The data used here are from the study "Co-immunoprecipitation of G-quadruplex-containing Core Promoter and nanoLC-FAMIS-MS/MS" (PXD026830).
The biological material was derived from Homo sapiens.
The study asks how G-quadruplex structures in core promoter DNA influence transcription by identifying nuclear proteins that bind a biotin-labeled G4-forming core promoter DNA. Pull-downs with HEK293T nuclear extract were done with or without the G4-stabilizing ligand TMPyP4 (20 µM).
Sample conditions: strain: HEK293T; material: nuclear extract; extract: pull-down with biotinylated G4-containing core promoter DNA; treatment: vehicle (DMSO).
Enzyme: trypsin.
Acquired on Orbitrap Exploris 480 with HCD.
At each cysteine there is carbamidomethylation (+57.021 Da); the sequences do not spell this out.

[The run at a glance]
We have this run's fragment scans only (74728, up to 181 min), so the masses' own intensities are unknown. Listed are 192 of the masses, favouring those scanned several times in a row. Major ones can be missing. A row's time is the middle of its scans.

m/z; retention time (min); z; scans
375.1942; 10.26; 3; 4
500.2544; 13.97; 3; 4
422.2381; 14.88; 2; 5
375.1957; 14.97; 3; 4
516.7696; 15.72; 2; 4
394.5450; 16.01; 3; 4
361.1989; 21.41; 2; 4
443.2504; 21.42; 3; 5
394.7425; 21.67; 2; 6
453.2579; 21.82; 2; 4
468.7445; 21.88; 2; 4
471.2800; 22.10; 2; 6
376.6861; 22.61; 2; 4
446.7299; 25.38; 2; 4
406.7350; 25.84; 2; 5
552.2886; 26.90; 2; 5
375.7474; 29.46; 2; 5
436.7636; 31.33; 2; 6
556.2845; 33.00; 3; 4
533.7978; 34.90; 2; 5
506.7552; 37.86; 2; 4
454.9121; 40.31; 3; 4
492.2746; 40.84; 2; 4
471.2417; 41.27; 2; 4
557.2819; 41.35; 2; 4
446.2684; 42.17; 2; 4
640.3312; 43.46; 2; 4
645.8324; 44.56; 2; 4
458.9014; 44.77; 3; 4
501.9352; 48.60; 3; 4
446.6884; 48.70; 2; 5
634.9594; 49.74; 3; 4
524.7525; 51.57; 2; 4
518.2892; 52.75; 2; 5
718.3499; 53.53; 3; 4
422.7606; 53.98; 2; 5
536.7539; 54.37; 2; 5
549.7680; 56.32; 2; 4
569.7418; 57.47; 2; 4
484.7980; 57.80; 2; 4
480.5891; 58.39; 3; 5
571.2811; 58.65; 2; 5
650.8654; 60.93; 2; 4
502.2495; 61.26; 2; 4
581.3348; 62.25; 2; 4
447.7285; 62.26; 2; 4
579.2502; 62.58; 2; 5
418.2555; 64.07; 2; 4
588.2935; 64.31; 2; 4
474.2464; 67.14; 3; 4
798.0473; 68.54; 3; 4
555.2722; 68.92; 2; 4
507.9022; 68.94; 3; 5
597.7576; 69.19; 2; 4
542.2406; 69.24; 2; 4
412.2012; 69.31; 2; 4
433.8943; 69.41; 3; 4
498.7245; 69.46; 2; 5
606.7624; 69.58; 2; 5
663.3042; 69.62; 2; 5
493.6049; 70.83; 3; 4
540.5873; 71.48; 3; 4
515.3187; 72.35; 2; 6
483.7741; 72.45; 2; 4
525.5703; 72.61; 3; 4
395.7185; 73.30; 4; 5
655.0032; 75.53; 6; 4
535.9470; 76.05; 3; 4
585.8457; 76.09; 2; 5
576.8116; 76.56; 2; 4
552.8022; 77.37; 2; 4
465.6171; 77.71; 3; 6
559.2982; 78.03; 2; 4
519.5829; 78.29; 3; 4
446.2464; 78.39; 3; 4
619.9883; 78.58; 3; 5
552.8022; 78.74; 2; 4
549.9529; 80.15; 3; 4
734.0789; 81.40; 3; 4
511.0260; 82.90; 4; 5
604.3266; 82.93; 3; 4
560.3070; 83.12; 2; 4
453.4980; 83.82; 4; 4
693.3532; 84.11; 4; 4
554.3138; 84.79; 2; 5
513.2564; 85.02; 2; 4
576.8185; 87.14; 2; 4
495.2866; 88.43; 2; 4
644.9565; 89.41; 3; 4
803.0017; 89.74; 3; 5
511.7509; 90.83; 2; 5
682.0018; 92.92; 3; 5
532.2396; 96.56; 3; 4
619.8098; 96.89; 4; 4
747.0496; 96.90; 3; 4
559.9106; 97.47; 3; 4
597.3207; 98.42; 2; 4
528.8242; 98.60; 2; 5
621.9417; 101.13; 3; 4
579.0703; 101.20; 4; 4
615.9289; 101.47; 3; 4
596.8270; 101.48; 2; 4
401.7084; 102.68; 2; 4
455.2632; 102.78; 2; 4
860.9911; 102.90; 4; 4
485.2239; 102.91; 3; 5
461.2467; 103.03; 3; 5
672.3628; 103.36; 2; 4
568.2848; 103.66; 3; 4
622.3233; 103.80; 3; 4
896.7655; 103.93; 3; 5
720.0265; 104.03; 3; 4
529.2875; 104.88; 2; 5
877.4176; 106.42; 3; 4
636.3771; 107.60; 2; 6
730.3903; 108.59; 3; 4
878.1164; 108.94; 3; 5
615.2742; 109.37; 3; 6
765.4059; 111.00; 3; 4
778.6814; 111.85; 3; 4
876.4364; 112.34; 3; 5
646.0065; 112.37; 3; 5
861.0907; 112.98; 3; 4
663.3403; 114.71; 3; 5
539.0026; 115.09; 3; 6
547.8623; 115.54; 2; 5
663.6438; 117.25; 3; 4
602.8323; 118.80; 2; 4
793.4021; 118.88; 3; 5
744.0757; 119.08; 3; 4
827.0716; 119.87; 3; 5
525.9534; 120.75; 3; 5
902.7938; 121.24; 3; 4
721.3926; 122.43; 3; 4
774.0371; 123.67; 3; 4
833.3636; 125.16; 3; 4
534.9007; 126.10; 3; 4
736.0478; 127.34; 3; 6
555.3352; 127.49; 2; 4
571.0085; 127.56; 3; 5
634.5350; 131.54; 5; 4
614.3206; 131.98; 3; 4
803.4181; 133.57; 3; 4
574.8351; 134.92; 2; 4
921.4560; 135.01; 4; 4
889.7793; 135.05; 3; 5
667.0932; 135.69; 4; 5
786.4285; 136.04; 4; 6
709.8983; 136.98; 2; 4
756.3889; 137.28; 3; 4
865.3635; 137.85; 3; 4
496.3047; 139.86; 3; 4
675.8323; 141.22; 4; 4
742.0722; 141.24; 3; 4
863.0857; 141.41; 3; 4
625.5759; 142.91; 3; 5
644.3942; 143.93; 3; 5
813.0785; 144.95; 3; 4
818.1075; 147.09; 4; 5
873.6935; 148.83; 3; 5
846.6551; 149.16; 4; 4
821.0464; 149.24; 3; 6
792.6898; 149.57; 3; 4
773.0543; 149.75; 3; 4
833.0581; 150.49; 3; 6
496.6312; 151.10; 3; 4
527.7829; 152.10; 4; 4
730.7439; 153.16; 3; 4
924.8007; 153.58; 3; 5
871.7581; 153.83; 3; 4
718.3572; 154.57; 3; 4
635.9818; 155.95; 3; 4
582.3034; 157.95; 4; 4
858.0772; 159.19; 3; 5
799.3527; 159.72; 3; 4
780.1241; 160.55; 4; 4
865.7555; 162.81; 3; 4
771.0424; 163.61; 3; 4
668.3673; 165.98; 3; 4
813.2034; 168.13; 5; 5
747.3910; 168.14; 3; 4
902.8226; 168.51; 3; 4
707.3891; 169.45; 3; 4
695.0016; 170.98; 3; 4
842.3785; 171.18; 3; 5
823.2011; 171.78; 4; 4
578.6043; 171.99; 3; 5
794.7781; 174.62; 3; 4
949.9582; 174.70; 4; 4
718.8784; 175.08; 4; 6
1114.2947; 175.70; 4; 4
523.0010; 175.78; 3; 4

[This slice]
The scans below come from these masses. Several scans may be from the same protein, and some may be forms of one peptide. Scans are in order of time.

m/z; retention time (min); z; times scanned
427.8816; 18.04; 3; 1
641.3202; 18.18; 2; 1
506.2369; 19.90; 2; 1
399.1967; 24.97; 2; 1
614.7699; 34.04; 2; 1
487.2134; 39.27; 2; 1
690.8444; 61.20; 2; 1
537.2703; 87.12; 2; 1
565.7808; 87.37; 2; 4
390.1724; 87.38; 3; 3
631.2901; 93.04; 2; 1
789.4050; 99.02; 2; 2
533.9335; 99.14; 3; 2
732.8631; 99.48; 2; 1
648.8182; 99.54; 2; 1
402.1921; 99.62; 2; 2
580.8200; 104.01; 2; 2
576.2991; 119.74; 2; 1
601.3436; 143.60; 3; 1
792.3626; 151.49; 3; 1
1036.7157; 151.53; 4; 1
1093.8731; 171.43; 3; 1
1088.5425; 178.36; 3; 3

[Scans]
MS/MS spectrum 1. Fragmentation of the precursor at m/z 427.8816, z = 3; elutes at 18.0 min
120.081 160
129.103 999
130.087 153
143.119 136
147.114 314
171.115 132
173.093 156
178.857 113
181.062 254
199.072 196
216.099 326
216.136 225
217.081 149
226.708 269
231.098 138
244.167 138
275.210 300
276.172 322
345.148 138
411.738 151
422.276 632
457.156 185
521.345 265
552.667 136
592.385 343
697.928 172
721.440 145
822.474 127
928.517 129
ID: SQEDTEAVFKK (0.99)
Protein: U3 small nucleolar RNA-associated protein 6 homolog (UTP6, Q9NYH9)
Ions assigned: 147.114 [y1] | 275.210 [y2] | 422.276 [y3] | 521.345 [y4] | 592.385 [y5] | 822.474 [y7] | 411.738 [y7²⁺] | 216.099 [b2] | 129.103 [y1-H2O] | 130.087 [y1-NH3] | 199.072 [b2-NH3] | 143.119 [internal AV-CO] | 171.115 [internal AV] | 217.081 [internal DT] | 231.098 [internal TE] | 276.172 [internal FK] | 120.081 [immonium F]

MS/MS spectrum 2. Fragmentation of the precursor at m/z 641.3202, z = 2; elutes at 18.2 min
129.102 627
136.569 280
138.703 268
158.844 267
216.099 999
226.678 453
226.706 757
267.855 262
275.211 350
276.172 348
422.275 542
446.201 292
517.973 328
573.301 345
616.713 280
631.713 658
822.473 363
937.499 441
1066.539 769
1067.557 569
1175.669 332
Same neutral mass as scan 1, at another charge and at about the same time. Shared peaks include scan 1's b2, y2, y3 and y7.
ID: SQEDTEAVFKK (0.99)
Protein: U3 small nucleolar RNA-associated protein 6 homolog (UTP6, Q9NYH9)
Ions assigned: 275.211 [y2] | 422.275 [y3] | 822.473 [y7] | 937.499 [y8] | 1066.539 [y9] | 216.099 [b2] | 129.102 [y1-H2O]

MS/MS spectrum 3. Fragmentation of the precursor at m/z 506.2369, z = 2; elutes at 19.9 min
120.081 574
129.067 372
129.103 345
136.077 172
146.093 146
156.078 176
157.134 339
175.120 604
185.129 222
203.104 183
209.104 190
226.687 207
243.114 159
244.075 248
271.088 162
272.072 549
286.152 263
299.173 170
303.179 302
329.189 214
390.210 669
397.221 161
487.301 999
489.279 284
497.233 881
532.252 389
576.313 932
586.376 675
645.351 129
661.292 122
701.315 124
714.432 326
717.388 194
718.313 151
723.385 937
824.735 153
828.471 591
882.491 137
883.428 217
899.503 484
ID: QCFSVSQR (0.99)
Protein: Insulin receptor substrate 4 (IRS4, O14654)
Ions assigned: 175.120 [y1] | 303.179 [y2] | 390.210 [y3] | 489.279 [y4] | 576.313 [y5] | 723.385 [y6] | 286.152 [y2-NH3] | 271.088 [b2-H2O] | 272.072 [b2-NH3] | 497.233 [precursor-H2O²⁺] | 120.081 [immonium F]

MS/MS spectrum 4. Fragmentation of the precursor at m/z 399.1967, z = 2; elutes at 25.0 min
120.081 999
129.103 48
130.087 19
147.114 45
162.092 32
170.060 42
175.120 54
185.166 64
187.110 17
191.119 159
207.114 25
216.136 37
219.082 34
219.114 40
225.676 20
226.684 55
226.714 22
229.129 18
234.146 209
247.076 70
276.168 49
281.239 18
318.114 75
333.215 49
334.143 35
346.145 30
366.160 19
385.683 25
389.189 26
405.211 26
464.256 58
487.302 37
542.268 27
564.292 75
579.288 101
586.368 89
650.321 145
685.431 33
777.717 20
ID: FADMVSK (0.99)
Protein: Poly [ADP-ribose] polymerase 1 (PARP1, P09874)
Ions assigned: 147.114 [y1] | 234.146 [y2] | 333.215 [y3] | 464.256 [y4] | 579.288 [y5] | 650.321 [y6] | 219.114 [b2] | 334.143 [b3] | 129.103 [y1-H2O] | 130.087 [y1-NH3] | 216.136 [y2-H2O] | 191.119 [a2] | 187.110 [internal VS] | 219.082 [internal DM-CO] | 247.076 [internal DM] | 318.114 [internal ADM] | 346.145 [internal DMV] | 120.081 [immonium F]

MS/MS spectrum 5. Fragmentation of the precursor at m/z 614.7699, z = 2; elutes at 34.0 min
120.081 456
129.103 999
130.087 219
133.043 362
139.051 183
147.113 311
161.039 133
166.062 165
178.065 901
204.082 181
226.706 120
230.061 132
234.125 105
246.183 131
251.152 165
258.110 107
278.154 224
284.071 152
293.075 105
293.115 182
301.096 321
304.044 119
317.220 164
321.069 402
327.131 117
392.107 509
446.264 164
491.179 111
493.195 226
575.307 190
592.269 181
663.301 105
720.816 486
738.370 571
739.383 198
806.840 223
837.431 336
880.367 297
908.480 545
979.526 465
ID: CCAVYEEAVK (0.99)
Protein: U3 small nucleolar RNA-associated protein 6 homolog (UTP6, Q9NYH9)
Ions assigned: 147.113 [y1] | 246.183 [y2] | 317.220 [y3] | 446.264 [y4] | 575.307 [y5] | 738.370 [y6] | 837.431 [y7] | 908.480 [y8] | 321.069 [b2] | 392.107 [b3] | 491.179 [b4] | 129.103 [y1-H2O] | 130.087 [y1-NH3] | 133.043 [a1] | 293.075 [a2] | 493.195 [internal YEEA]

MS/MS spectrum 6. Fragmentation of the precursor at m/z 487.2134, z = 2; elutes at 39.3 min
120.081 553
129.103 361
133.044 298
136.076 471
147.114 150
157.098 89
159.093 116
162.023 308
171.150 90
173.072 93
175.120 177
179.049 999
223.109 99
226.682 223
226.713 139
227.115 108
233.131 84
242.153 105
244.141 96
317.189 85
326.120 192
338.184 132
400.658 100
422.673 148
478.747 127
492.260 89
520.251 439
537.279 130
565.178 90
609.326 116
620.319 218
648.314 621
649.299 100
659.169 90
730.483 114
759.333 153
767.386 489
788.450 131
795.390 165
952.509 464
ID: SRFEQFC (0.90)
Protein: Insulin receptor substrate 4 (IRS4, O14654)
Ions assigned: 179.049 [y1] | 326.120 [y2] | 244.141 [b2] | 520.251 [b4] | 648.314 [b5] | 795.390 [b6] | 227.115 [b2-NH3] | 492.260 [a4] | 620.319 [a5] | 767.386 [a6] | 120.081 [immonium F] | 133.044 [immonium C(cam)]

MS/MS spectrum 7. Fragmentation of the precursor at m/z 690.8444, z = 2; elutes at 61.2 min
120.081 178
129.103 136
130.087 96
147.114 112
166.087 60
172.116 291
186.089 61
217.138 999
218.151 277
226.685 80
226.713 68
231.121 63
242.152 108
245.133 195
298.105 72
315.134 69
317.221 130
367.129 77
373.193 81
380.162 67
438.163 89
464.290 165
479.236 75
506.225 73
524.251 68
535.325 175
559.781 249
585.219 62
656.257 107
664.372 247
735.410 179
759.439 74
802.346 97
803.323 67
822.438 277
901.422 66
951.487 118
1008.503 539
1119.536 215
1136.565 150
ID: MLQGESAEAFVAK (0.99)
Protein: U3 small nucleolar RNA-associated protein 6 homolog (UTP6, Q9NYH9)
Ions assigned: 147.114 [y1] | 218.151 [y2] | 317.221 [y3] | 464.290 [y4] | 535.325 [y5] | 664.372 [y6] | 735.410 [y7] | 822.438 [y8] | 951.487 [y9] | 1008.503 [y10] | 1136.565 [y11] | 245.133 [b2] | 373.193 [b3] | 129.103 [y1-H2O] | 130.087 [y1-NH3] | 1119.536 [y11-NH3] | 559.781 [y11-H2O²⁺] | 217.138 [a2] | 186.089 [internal QG] | 242.152 [internal LQ] | 315.134 [internal QGE] | 120.081 [immonium F]

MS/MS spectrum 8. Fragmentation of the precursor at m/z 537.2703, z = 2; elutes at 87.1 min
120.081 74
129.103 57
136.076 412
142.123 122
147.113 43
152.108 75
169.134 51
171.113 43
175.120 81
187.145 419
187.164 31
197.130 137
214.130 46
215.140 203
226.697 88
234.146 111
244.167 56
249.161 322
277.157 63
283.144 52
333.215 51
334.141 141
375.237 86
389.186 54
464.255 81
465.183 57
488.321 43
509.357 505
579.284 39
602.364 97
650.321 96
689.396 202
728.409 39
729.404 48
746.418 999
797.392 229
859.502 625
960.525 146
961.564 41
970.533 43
Against scan 4, this peptide measures about 276.15 Da heavier. Recurring here: scan 4's y1, y2, y3, y4, y5 and y6.
ID: IYFADMVSK (0.98)
Protein: Poly [ADP-ribose] polymerase 1 (PARP1, P09874)
Ions assigned: 147.113 [y1] | 234.146 [y2] | 333.215 [y3] | 464.255 [y4] | 579.284 [y5] | 650.321 [y6] | 797.392 [y7] | 277.157 [b2] | 129.103 [y1-H2O] | 249.161 [a2] | 334.141 [internal FAD] | 465.183 [internal FADM] | 120.081 [immonium F] | 136.076 [immonium Y]

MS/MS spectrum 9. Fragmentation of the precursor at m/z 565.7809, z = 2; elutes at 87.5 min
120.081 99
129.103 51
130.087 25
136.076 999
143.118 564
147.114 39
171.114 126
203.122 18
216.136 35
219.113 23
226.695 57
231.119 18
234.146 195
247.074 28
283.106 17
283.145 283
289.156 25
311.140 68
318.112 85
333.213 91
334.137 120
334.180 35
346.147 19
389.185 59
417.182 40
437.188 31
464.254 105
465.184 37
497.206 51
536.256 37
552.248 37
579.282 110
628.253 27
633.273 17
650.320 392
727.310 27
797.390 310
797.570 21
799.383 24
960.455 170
Relative to scan 8, this peptide measures about 57.02 Da heavier. Shared peaks include scan 8's y1, y2, y3, y4, y5, y6 and y7. Moved by the same mass: that scan's b2 to 334.180 (b3 here).
ID: GIYFADMVSK (0.99)
Protein: Poly [ADP-ribose] polymerase 1 (PARP1, P09874)
Ions assigned: 147.114 [y1] | 234.146 [y2] | 333.213 [y3] | 464.254 [y4] | 579.282 [y5] | 650.320 [y6] | 797.390 [y7] | 960.455 [y8] | 171.114 [b2] | 334.180 [b3] | 129.103 [y1-H2O] | 130.087 [y1-NH3] | 216.136 [y2-H2O] | 143.118 [a2] | 203.122 [internal MV-CO] | 219.113 [internal FA] | 231.119 [internal MV] | 247.074 [internal DM] | 283.145 [internal YF-CO] | 311.140 [internal YF] | 318.112 [internal ADM] | 346.147 [internal DMV] | 417.182 [internal ADMV] | 465.184 [internal FADM] | 497.206 [internal YFAD] | 120.081 [immonium F] | 136.076 [immonium Y]

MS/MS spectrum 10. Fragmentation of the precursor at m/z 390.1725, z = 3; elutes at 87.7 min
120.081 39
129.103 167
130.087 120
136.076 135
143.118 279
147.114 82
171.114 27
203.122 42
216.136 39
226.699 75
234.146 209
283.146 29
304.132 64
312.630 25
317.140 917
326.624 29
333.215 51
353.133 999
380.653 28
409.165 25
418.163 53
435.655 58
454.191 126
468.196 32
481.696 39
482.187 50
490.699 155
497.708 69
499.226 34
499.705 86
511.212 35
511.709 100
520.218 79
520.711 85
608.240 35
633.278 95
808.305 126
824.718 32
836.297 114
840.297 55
Against scan 9, the neutral mass is about 37.95 Da heavier. Recurring here: scan 9's b2, y1, y2 and y3.
ID: GIYFADMVSK with a calcium ion in place of two protons (+37.947 Da) (unlocalised) (0.90)
Protein: Poly [ADP-ribose] polymerase 1 (PARP1, P09874)
Ions assigned: 147.114 [y1] | 234.146 [y2] | 333.215 [y3] | 499.705 [y8²⁺] | 171.114 [b2] | 836.297 [b7] | 129.103 [y1-H2O] | 130.087 [y1-NH3] | 216.136 [y2-H2O] | 409.165 [y7-H2O²⁺] | 490.699 [y8-H2O²⁺] | 143.118 [a2] | 808.305 [a7] | 120.081 [immonium F] | 136.076 [immonium Y]

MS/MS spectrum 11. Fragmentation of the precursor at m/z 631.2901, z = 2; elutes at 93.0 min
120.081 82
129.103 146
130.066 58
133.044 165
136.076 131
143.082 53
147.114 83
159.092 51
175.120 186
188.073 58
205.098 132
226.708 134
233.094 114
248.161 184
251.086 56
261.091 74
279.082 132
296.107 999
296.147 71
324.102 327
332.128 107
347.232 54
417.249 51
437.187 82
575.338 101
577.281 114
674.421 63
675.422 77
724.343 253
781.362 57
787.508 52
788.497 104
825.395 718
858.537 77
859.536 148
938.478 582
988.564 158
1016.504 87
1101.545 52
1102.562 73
ID: CYITFCLER (0.99)
Protein: U3 small nucleolar RNA-associated protein 6 homolog (UTP6, Q9NYH9)
Ions assigned: 175.120 [y1] | 417.249 [y3] | 577.281 [y4] | 724.343 [y5] | 825.395 [y6] | 938.478 [y7] | 1101.545 [y8] | 324.102 [b2] | 437.187 [b3] | 133.044 [a1] | 296.107 [a2] | 120.081 [immonium F] | 136.076 [immonium Y]

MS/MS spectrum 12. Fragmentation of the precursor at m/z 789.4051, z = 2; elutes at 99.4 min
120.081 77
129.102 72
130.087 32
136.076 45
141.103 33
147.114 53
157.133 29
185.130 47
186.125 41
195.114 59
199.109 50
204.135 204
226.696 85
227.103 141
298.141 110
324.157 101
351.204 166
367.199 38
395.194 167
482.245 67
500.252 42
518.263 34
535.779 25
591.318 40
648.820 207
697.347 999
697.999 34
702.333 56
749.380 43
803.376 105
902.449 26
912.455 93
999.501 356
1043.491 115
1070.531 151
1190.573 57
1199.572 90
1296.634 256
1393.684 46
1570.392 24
ID: IAPPEAPVTGYMFGK (0.99)
Protein: Poly [ADP-ribose] polymerase 1 (PARP1, P09874)
Ions assigned: 147.114 [y1] | 204.135 [y2] | 351.204 [y3] | 482.245 [y4] | 702.333 [y6] | 803.376 [y7] | 902.449 [y8] | 999.501 [y9] | 500.252 [y9²⁺] | 1070.531 [y10] | 535.779 [y10²⁺] | 1199.572 [y11] | 1296.634 [y12] | 648.820 [y12²⁺] | 1393.684 [y13] | 697.347 [y13²⁺] | 185.130 [b2] | 129.102 [y1-H2O] | 130.087 [y1-NH3] | 186.125 [y2-H2O] | 157.133 [a2] | 195.114 [internal PP] | 199.109 [internal PE-CO] | 227.103 [internal PE] | 298.141 [internal PEA] | 324.157 [internal PPE] | 395.194 [internal APPE] | 518.263 [internal PVTGY] | 591.318 [internal PPEAPV] | 120.081 [immonium F] | 136.076 [immonium Y]

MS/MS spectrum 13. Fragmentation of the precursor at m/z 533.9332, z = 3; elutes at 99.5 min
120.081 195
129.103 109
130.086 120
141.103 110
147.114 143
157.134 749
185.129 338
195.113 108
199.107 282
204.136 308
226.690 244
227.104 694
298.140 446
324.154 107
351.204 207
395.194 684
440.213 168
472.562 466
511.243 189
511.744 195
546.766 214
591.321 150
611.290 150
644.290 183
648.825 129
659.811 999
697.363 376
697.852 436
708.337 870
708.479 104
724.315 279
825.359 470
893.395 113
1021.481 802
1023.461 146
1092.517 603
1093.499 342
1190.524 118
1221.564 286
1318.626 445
ID: unknown

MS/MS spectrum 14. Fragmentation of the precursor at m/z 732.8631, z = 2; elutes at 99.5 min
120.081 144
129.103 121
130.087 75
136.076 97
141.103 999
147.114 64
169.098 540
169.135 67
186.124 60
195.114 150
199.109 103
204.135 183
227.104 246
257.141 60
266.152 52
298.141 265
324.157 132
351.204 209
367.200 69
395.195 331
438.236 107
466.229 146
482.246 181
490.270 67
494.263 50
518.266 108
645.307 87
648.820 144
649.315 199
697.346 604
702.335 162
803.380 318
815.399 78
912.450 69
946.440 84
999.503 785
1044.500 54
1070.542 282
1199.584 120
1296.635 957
Relative to scan 12, this peptide measures about 113.08 Da lighter. Recurring here: that scan's y6, y7, y9, y10, y11, y12, y12²⁺ and y13²⁺.
ID: APPEAPVTGYMFGK (0.99)
Protein: Poly [ADP-ribose] polymerase 1 (PARP1, P09874)
Ions assigned: 147.114 [y1] | 204.135 [y2] | 351.204 [y3] | 482.246 [y4] | 645.307 [y5] | 702.335 [y6] | 803.380 [y7] | 999.503 [y9] | 1070.542 [y10] | 1199.584 [y11] | 1296.635 [y12] | 648.820 [y12²⁺] | 697.346 [y13²⁺] | 169.098 [b2] | 266.152 [b3] | 395.195 [b4] | 466.229 [b5] | 129.103 [y1-H2O] | 130.087 [y1-NH3] | 186.124 [y2-H2O] | 141.103 [a2] | 367.200 [a4] | 438.236 [a5] | 195.114 [internal PP] | 199.109 [internal PE-CO] | 227.104 [internal PE] | 298.141 [internal PEA] | 324.157 [internal PPE] | 494.263 [internal PEAPV] | 518.266 [internal PVTGY] | 120.081 [immonium F] | 136.076 [immonium Y]

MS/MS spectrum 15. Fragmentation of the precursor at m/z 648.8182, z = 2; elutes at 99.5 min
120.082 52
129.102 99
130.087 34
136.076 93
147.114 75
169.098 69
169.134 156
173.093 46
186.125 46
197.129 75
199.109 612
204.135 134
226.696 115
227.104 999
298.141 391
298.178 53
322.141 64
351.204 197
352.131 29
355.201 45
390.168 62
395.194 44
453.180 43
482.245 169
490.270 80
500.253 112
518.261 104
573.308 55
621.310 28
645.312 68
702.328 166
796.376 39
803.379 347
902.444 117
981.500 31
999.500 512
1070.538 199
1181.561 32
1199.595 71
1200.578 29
Relative to scan 14, the neutral mass is about 168.09 Da lighter. Shared peaks include that scan's y2, y3, y4, y5, y6, y7, y9 and y10. Shifted by that mass: scan 14's b4 to 227.104 (b2 here), b5 to 298.141 (b3 here).
ID: PEAPVTGYMFGK (0.99)
Protein: Poly [ADP-ribose] polymerase 1 (PARP1, P09874)
Ions assigned: 147.114 [y1] | 204.135 [y2] | 351.204 [y3] | 482.245 [y4] | 645.312 [y5] | 702.328 [y6] | 803.379 [y7] | 902.444 [y8] | 999.500 [y9] | 500.253 [y9²⁺] | 1070.538 [y10] | 227.104 [b2] | 298.141 [b3] | 395.194 [b4] | 129.102 [y1-H2O] | 130.087 [y1-NH3] | 186.125 [y2-H2O] | 981.500 [y9-H2O] | 1181.561 [y11-H2O] | 199.109 [a2] | 169.098 [internal AP] | 169.134 [internal PV-CO] | 197.129 [internal PV] | 298.178 [internal PVT] | 322.141 [internal TGY] | 355.201 [internal PVTG] | 453.180 [internal TGYM] | 518.261 [internal PVTGY] | 120.082 [immonium F] | 136.076 [immonium Y]

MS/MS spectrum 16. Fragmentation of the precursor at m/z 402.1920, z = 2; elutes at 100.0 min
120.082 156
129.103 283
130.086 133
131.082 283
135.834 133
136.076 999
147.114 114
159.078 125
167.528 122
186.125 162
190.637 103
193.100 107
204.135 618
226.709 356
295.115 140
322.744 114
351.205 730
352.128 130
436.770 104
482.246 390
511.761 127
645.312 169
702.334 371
Compared with scan 15, this peptide measures about 493.25 Da lighter. The peaks in common include that scan's y1, y2, y3, y4, y5 and y6.
ID: TGYMFGK (0.99)
Protein: Poly [ADP-ribose] polymerase 1 (PARP1, P09874) (or a close relative)
Ions assigned: 147.114 [y1] | 204.135 [y2] | 351.205 [y3] | 482.246 [y4] | 645.312 [y5] | 702.334 [y6] | 159.078 [b2] | 129.103 [y1-H2O] | 130.086 [y1-NH3] | 186.125 [y2-H2O] | 131.082 [a2] | 295.115 [internal YM] | 120.082 [immonium F] | 136.076 [immonium Y]

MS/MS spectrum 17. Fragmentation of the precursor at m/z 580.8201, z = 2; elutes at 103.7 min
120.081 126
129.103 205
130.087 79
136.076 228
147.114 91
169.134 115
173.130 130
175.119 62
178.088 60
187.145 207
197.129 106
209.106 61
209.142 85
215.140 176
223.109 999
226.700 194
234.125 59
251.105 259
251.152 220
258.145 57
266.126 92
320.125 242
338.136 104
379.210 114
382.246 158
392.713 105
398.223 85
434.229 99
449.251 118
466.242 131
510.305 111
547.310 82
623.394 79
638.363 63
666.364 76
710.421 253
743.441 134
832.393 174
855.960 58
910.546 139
ID: SYSISIGAHLL (0.99)
Protein: Insulin receptor substrate 4 (IRS4, O14654)
Ions assigned: 382.246 [y3] | 510.305 [y5] | 623.394 [y6] | 710.421 [y7] | 910.546 [y9] | 251.105 [b2] | 338.136 [b3] | 320.125 [b3-H2O] | 223.109 [a2] | 209.106 [internal AH] | 251.152 [internal HL] | 258.145 [internal SIG] | 266.126 [internal GAH] | 379.210 [internal IGAH] | 136.076 [immonium Y]

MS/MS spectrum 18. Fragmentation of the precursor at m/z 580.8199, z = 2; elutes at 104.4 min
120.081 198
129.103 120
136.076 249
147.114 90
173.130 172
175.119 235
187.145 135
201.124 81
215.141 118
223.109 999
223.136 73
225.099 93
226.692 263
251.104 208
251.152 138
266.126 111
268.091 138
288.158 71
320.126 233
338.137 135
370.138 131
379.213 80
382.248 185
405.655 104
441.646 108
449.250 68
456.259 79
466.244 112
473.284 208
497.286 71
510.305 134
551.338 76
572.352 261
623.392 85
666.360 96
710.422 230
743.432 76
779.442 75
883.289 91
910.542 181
The same precursor as scan 17. Recurring here: scan 17's b2, b3, y3, y5, y6, y7 and y9.
ID: SYSISIGAHLL (0.99)
Protein: Insulin receptor substrate 4 (IRS4, O14654)
Ions assigned: 382.248 [y3] | 510.305 [y5] | 623.392 [y6] | 710.422 [y7] | 910.542 [y9] | 251.104 [b2] | 338.137 [b3] | 320.126 [b3-H2O] | 223.109 [a2] | 173.130 [internal SI-CO] | 201.124 [internal SI] | 251.152 [internal HL] | 266.126 [internal GAH] | 288.158 [internal SIS] | 379.213 [internal IGAH] | 136.076 [immonium Y]

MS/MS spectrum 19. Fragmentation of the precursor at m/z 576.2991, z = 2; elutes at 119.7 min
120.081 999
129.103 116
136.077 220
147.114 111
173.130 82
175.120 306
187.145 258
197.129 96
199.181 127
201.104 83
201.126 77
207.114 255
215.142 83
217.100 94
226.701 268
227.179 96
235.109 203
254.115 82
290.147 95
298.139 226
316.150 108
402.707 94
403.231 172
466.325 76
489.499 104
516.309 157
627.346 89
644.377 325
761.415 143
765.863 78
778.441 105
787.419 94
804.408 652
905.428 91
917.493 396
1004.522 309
ID: FSLCQLLDR (0.99)
Protein: Gem-associated protein 4 (GEMIN4, P57678)
Ions assigned: 175.120 [y1] | 290.147 [y2] | 403.231 [y3] | 644.377 [y5] | 804.408 [y6] | 402.707 [y6²⁺] | 917.493 [y7] | 1004.522 [y8] | 235.109 [b2] | 627.346 [y5-NH3] | 217.100 [b2-H2O] | 207.114 [a2] | 173.130 [internal SL-CO] | 199.181 [internal LL-CO] | 201.126 [internal SL] | 227.179 [internal LL] | 120.081 [immonium F]

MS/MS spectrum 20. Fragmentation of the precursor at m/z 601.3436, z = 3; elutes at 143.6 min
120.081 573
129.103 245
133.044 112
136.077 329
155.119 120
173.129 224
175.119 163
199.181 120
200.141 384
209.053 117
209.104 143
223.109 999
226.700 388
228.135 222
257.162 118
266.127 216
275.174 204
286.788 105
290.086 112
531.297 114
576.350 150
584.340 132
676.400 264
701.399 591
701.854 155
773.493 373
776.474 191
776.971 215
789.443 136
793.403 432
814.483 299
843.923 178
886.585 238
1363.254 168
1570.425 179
ID: SYSISIGAHLLTLLSAR (0.90)
Protein: Insulin receptor substrate 4 (IRS4, O14654)
Ions assigned: 175.119 [y1] | 773.493 [y7] | 886.585 [y8] | 576.350 [y11²⁺] | 676.400 [y13²⁺] | 776.474 [y15²⁺] | 223.109 [a2] | 266.127 [internal GAH] | 136.077 [immonium Y] | 776.971 [y15²⁺ 13C]

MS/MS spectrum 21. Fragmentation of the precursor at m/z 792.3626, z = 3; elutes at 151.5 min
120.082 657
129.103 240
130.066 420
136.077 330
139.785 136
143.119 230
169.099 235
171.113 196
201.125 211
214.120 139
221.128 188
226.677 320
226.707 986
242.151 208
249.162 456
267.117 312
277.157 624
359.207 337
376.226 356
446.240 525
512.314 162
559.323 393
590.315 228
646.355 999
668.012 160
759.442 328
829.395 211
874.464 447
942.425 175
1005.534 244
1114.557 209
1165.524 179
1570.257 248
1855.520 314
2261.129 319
ID: IYVVDPFSECCMDISLSPSR (0.99)
Protein: Insulin receptor substrate 4 (IRS4, O14654)
Ions assigned: 359.207 [y3] | 446.240 [y4] | 559.323 [y5] | 646.355 [y6] | 759.442 [y7] | 874.464 [y8] | 277.157 [b2] | 376.226 [b3] | 590.315 [b5] | 249.162 [a2] | 201.125 [internal IS] | 120.082 [immonium F] | 136.077 [immonium Y]

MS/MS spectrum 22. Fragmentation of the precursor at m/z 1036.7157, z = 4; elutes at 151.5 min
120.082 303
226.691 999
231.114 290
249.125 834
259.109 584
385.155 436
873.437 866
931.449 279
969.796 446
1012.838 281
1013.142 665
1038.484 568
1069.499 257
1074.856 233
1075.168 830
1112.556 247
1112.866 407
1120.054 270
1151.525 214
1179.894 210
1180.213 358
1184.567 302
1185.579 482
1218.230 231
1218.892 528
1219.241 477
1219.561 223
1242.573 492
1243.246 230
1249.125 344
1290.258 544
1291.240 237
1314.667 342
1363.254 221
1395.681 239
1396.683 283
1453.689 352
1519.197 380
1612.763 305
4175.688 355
ID: EFGSADSDLWMDYMKEELNHPLGRPENCGQIYWR (0.60)
Protein: U3 small nucleolar RNA-associated protein 6 homolog (UTP6, Q9NYH9), if the peptide is right
Ions assigned: 873.437 [y14²⁺] | 1120.054 [y18²⁺] | 1184.567 [y19²⁺] | 1395.681 [y22²⁺] | 1179.894 [y28³⁺] | 1218.230 [y29³⁺] | 259.109 [b2-H2O] | 249.125 [a2] | 120.082 [immonium F]

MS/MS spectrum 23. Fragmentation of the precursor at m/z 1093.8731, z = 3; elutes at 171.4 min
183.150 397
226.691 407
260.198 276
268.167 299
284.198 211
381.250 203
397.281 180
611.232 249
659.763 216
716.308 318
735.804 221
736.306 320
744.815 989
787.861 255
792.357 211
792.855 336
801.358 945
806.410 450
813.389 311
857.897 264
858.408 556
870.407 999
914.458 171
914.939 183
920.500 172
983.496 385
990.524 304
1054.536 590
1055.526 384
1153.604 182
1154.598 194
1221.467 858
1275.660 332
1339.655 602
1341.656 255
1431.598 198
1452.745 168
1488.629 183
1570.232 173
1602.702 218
ID: SANYCHTSQGDPIGLILLGEVALGNM[Oxidation]YELK (0.90)
Protein: Poly [ADP-ribose] polymerase 1 (PARP1, P09874)
Ions assigned: 260.198 [y2] | 813.389 [y6] | 870.407 [y7] | 983.496 [y8] | 1054.536 [y9] | 1153.604 [y10] | 1339.655 [y12] | 1452.745 [y13] | 1221.467 [b11] | 611.232 [b11²⁺] | 659.763 [b12²⁺] | 1431.598 [b13] | 716.308 [b13²⁺] | 1488.629 [b14] | 744.815 [b14²⁺] | 801.358 [b15²⁺] | 857.897 [b16²⁺] | 806.410 [y7-CH4SO] | 990.524 [y9-CH4SO] | 1275.660 [y12-CH4SO] | 735.804 [b14-H2O²⁺] | 736.306 [b14-NH3²⁺] | 792.357 [b15-H2O²⁺] | 792.855 [b15-NH3²⁺] | 268.167 [internal PIG] | 284.198 [internal IGL] | 381.250 [internal PIGL] | 397.281 [internal IGLI] | 1154.598 [y10 13C]

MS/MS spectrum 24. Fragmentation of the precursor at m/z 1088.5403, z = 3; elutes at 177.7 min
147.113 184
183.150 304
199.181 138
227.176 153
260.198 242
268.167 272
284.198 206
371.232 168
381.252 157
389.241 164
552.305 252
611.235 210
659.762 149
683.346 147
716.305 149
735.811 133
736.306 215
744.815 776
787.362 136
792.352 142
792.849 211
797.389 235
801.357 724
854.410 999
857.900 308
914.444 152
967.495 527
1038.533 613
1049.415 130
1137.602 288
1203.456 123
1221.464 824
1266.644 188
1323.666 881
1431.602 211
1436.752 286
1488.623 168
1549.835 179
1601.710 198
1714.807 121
Compared with scan 23, this peptide measures about 16.00 Da lighter. Recurring here: that scan's b12²⁺, b13, b13²⁺, b14, b14²⁺, b15²⁺, b16²⁺ and y2. Shifted by that mass: that scan's y6 to 797.389, y7 to 854.410, y8 to 967.495, y9 to 1038.533, y10 to 1137.602.
ID: SANYCHTSQGDPIGLILLGEVALGNMYELK (0.99)
Protein: Poly [ADP-ribose] polymerase 1 (PARP1, P09874)
Ions assigned: 147.113 [y1] | 260.198 [y2] | 389.241 [y3] | 552.305 [y4] | 683.346 [y5] | 797.389 [y6] | 854.410 [y7] | 967.495 [y8] | 1038.533 [y9] | 1137.602 [y10] | 1266.644 [y11] | 1323.666 [y12] | 1436.752 [y13] | 1549.835 [y14] | 1049.415 [b9] | 1221.464 [b11] | 611.235 [b11²⁺] | 659.762 [b12²⁺] | 1431.602 [b13] | 716.305 [b13²⁺] | 1488.623 [b14] | 744.815 [b14²⁺] | 1601.710 [b15] | 801.357 [b15²⁺] | 1714.807 [b16] | 857.900 [b16²⁺] | 914.444 [b17²⁺] | 371.232 [y3-H2O] | 1203.456 [b11-H2O] | 735.811 [b14-H2O²⁺] | 736.306 [b14-NH3²⁺] | 792.352 [b15-H2O²⁺] | 792.849 [b15-NH3²⁺] | 199.181 [internal LI-CO] | 227.176 [internal LI] | 268.167 [internal PIG] | 284.198 [internal IGL] | 381.252 [internal PIGL]

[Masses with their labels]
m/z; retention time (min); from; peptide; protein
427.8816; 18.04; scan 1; SQEDTEAVFKK; UTP6
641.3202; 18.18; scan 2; SQEDTEAVFKK; UTP6
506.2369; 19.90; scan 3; QCFSVSQR; IRS4
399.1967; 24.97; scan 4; FADMVSK; PARP1
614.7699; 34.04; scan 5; CCAVYEEAVK; UTP6
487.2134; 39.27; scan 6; SRFEQFC; IRS4
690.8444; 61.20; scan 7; MLQGESAEAFVAK; UTP6
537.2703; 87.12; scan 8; IYFADMVSK; PARP1
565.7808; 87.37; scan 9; GIYFADMVSK; PARP1
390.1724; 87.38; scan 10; GIYFADMVSK and a calcium ion in place of two protons (+37.947 Da), position not fixed by the fragments; PARP1
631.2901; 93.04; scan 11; CYITFCLER; UTP6
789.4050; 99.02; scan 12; IAPPEAPVTGYMFGK; PARP1
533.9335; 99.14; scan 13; no label; -
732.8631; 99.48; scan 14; APPEAPVTGYMFGK; PARP1
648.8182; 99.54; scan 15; PEAPVTGYMFGK; PARP1
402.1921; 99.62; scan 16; TGYMFGK; PARP1 (or a close relative)
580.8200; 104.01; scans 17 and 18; SYSISIGAHLL; IRS4
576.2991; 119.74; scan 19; FSLCQLLDR; GEMIN4
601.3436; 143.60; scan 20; SYSISIGAHLLTLLSAR; IRS4
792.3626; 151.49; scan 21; IYVVDPFSECCMDISLSPSR; IRS4
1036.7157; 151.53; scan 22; EFGSADSDLWMDYMKEELNHPLGRPENCGQIYWR (uncertain); UTP6, if the peptide is right
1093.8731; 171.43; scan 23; SANYCHTSQGDPIGLILLGEVALGNM[Oxidation]YELK; PARP1
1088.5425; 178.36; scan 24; SANYCHTSQGDPIGLILLGEVALGNMYELK; PARP1

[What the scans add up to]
- Scans 1, 2, 5, 7 and 11: 4 peptides of U3 small nucleolar RNA-associated protein 6 homolog (UTP6, Q9NYH9). These scans cover residues 309-318, 328-336, 453-463 and 576-588 of its 597 residues. Scan 22 may belong here too.
- Scans 3, 6, 17, 18, 20 and 21: 5 peptides of Insulin receptor substrate 4 (IRS4, O14654). These scans cover residues 152-159, 342-358, 375-381 and 1045-1064 of its 1257 residues.
- Scans 4, 8, 9, 10, 12, 14, 15, 16, 23 and 24: 8 peptides of Poly [ADP-ribose] polymerase 1 (PARP1, P09874). These scans cover residues 879-933 of its 1014 residues. 1 of the peptides could also come from a close relative.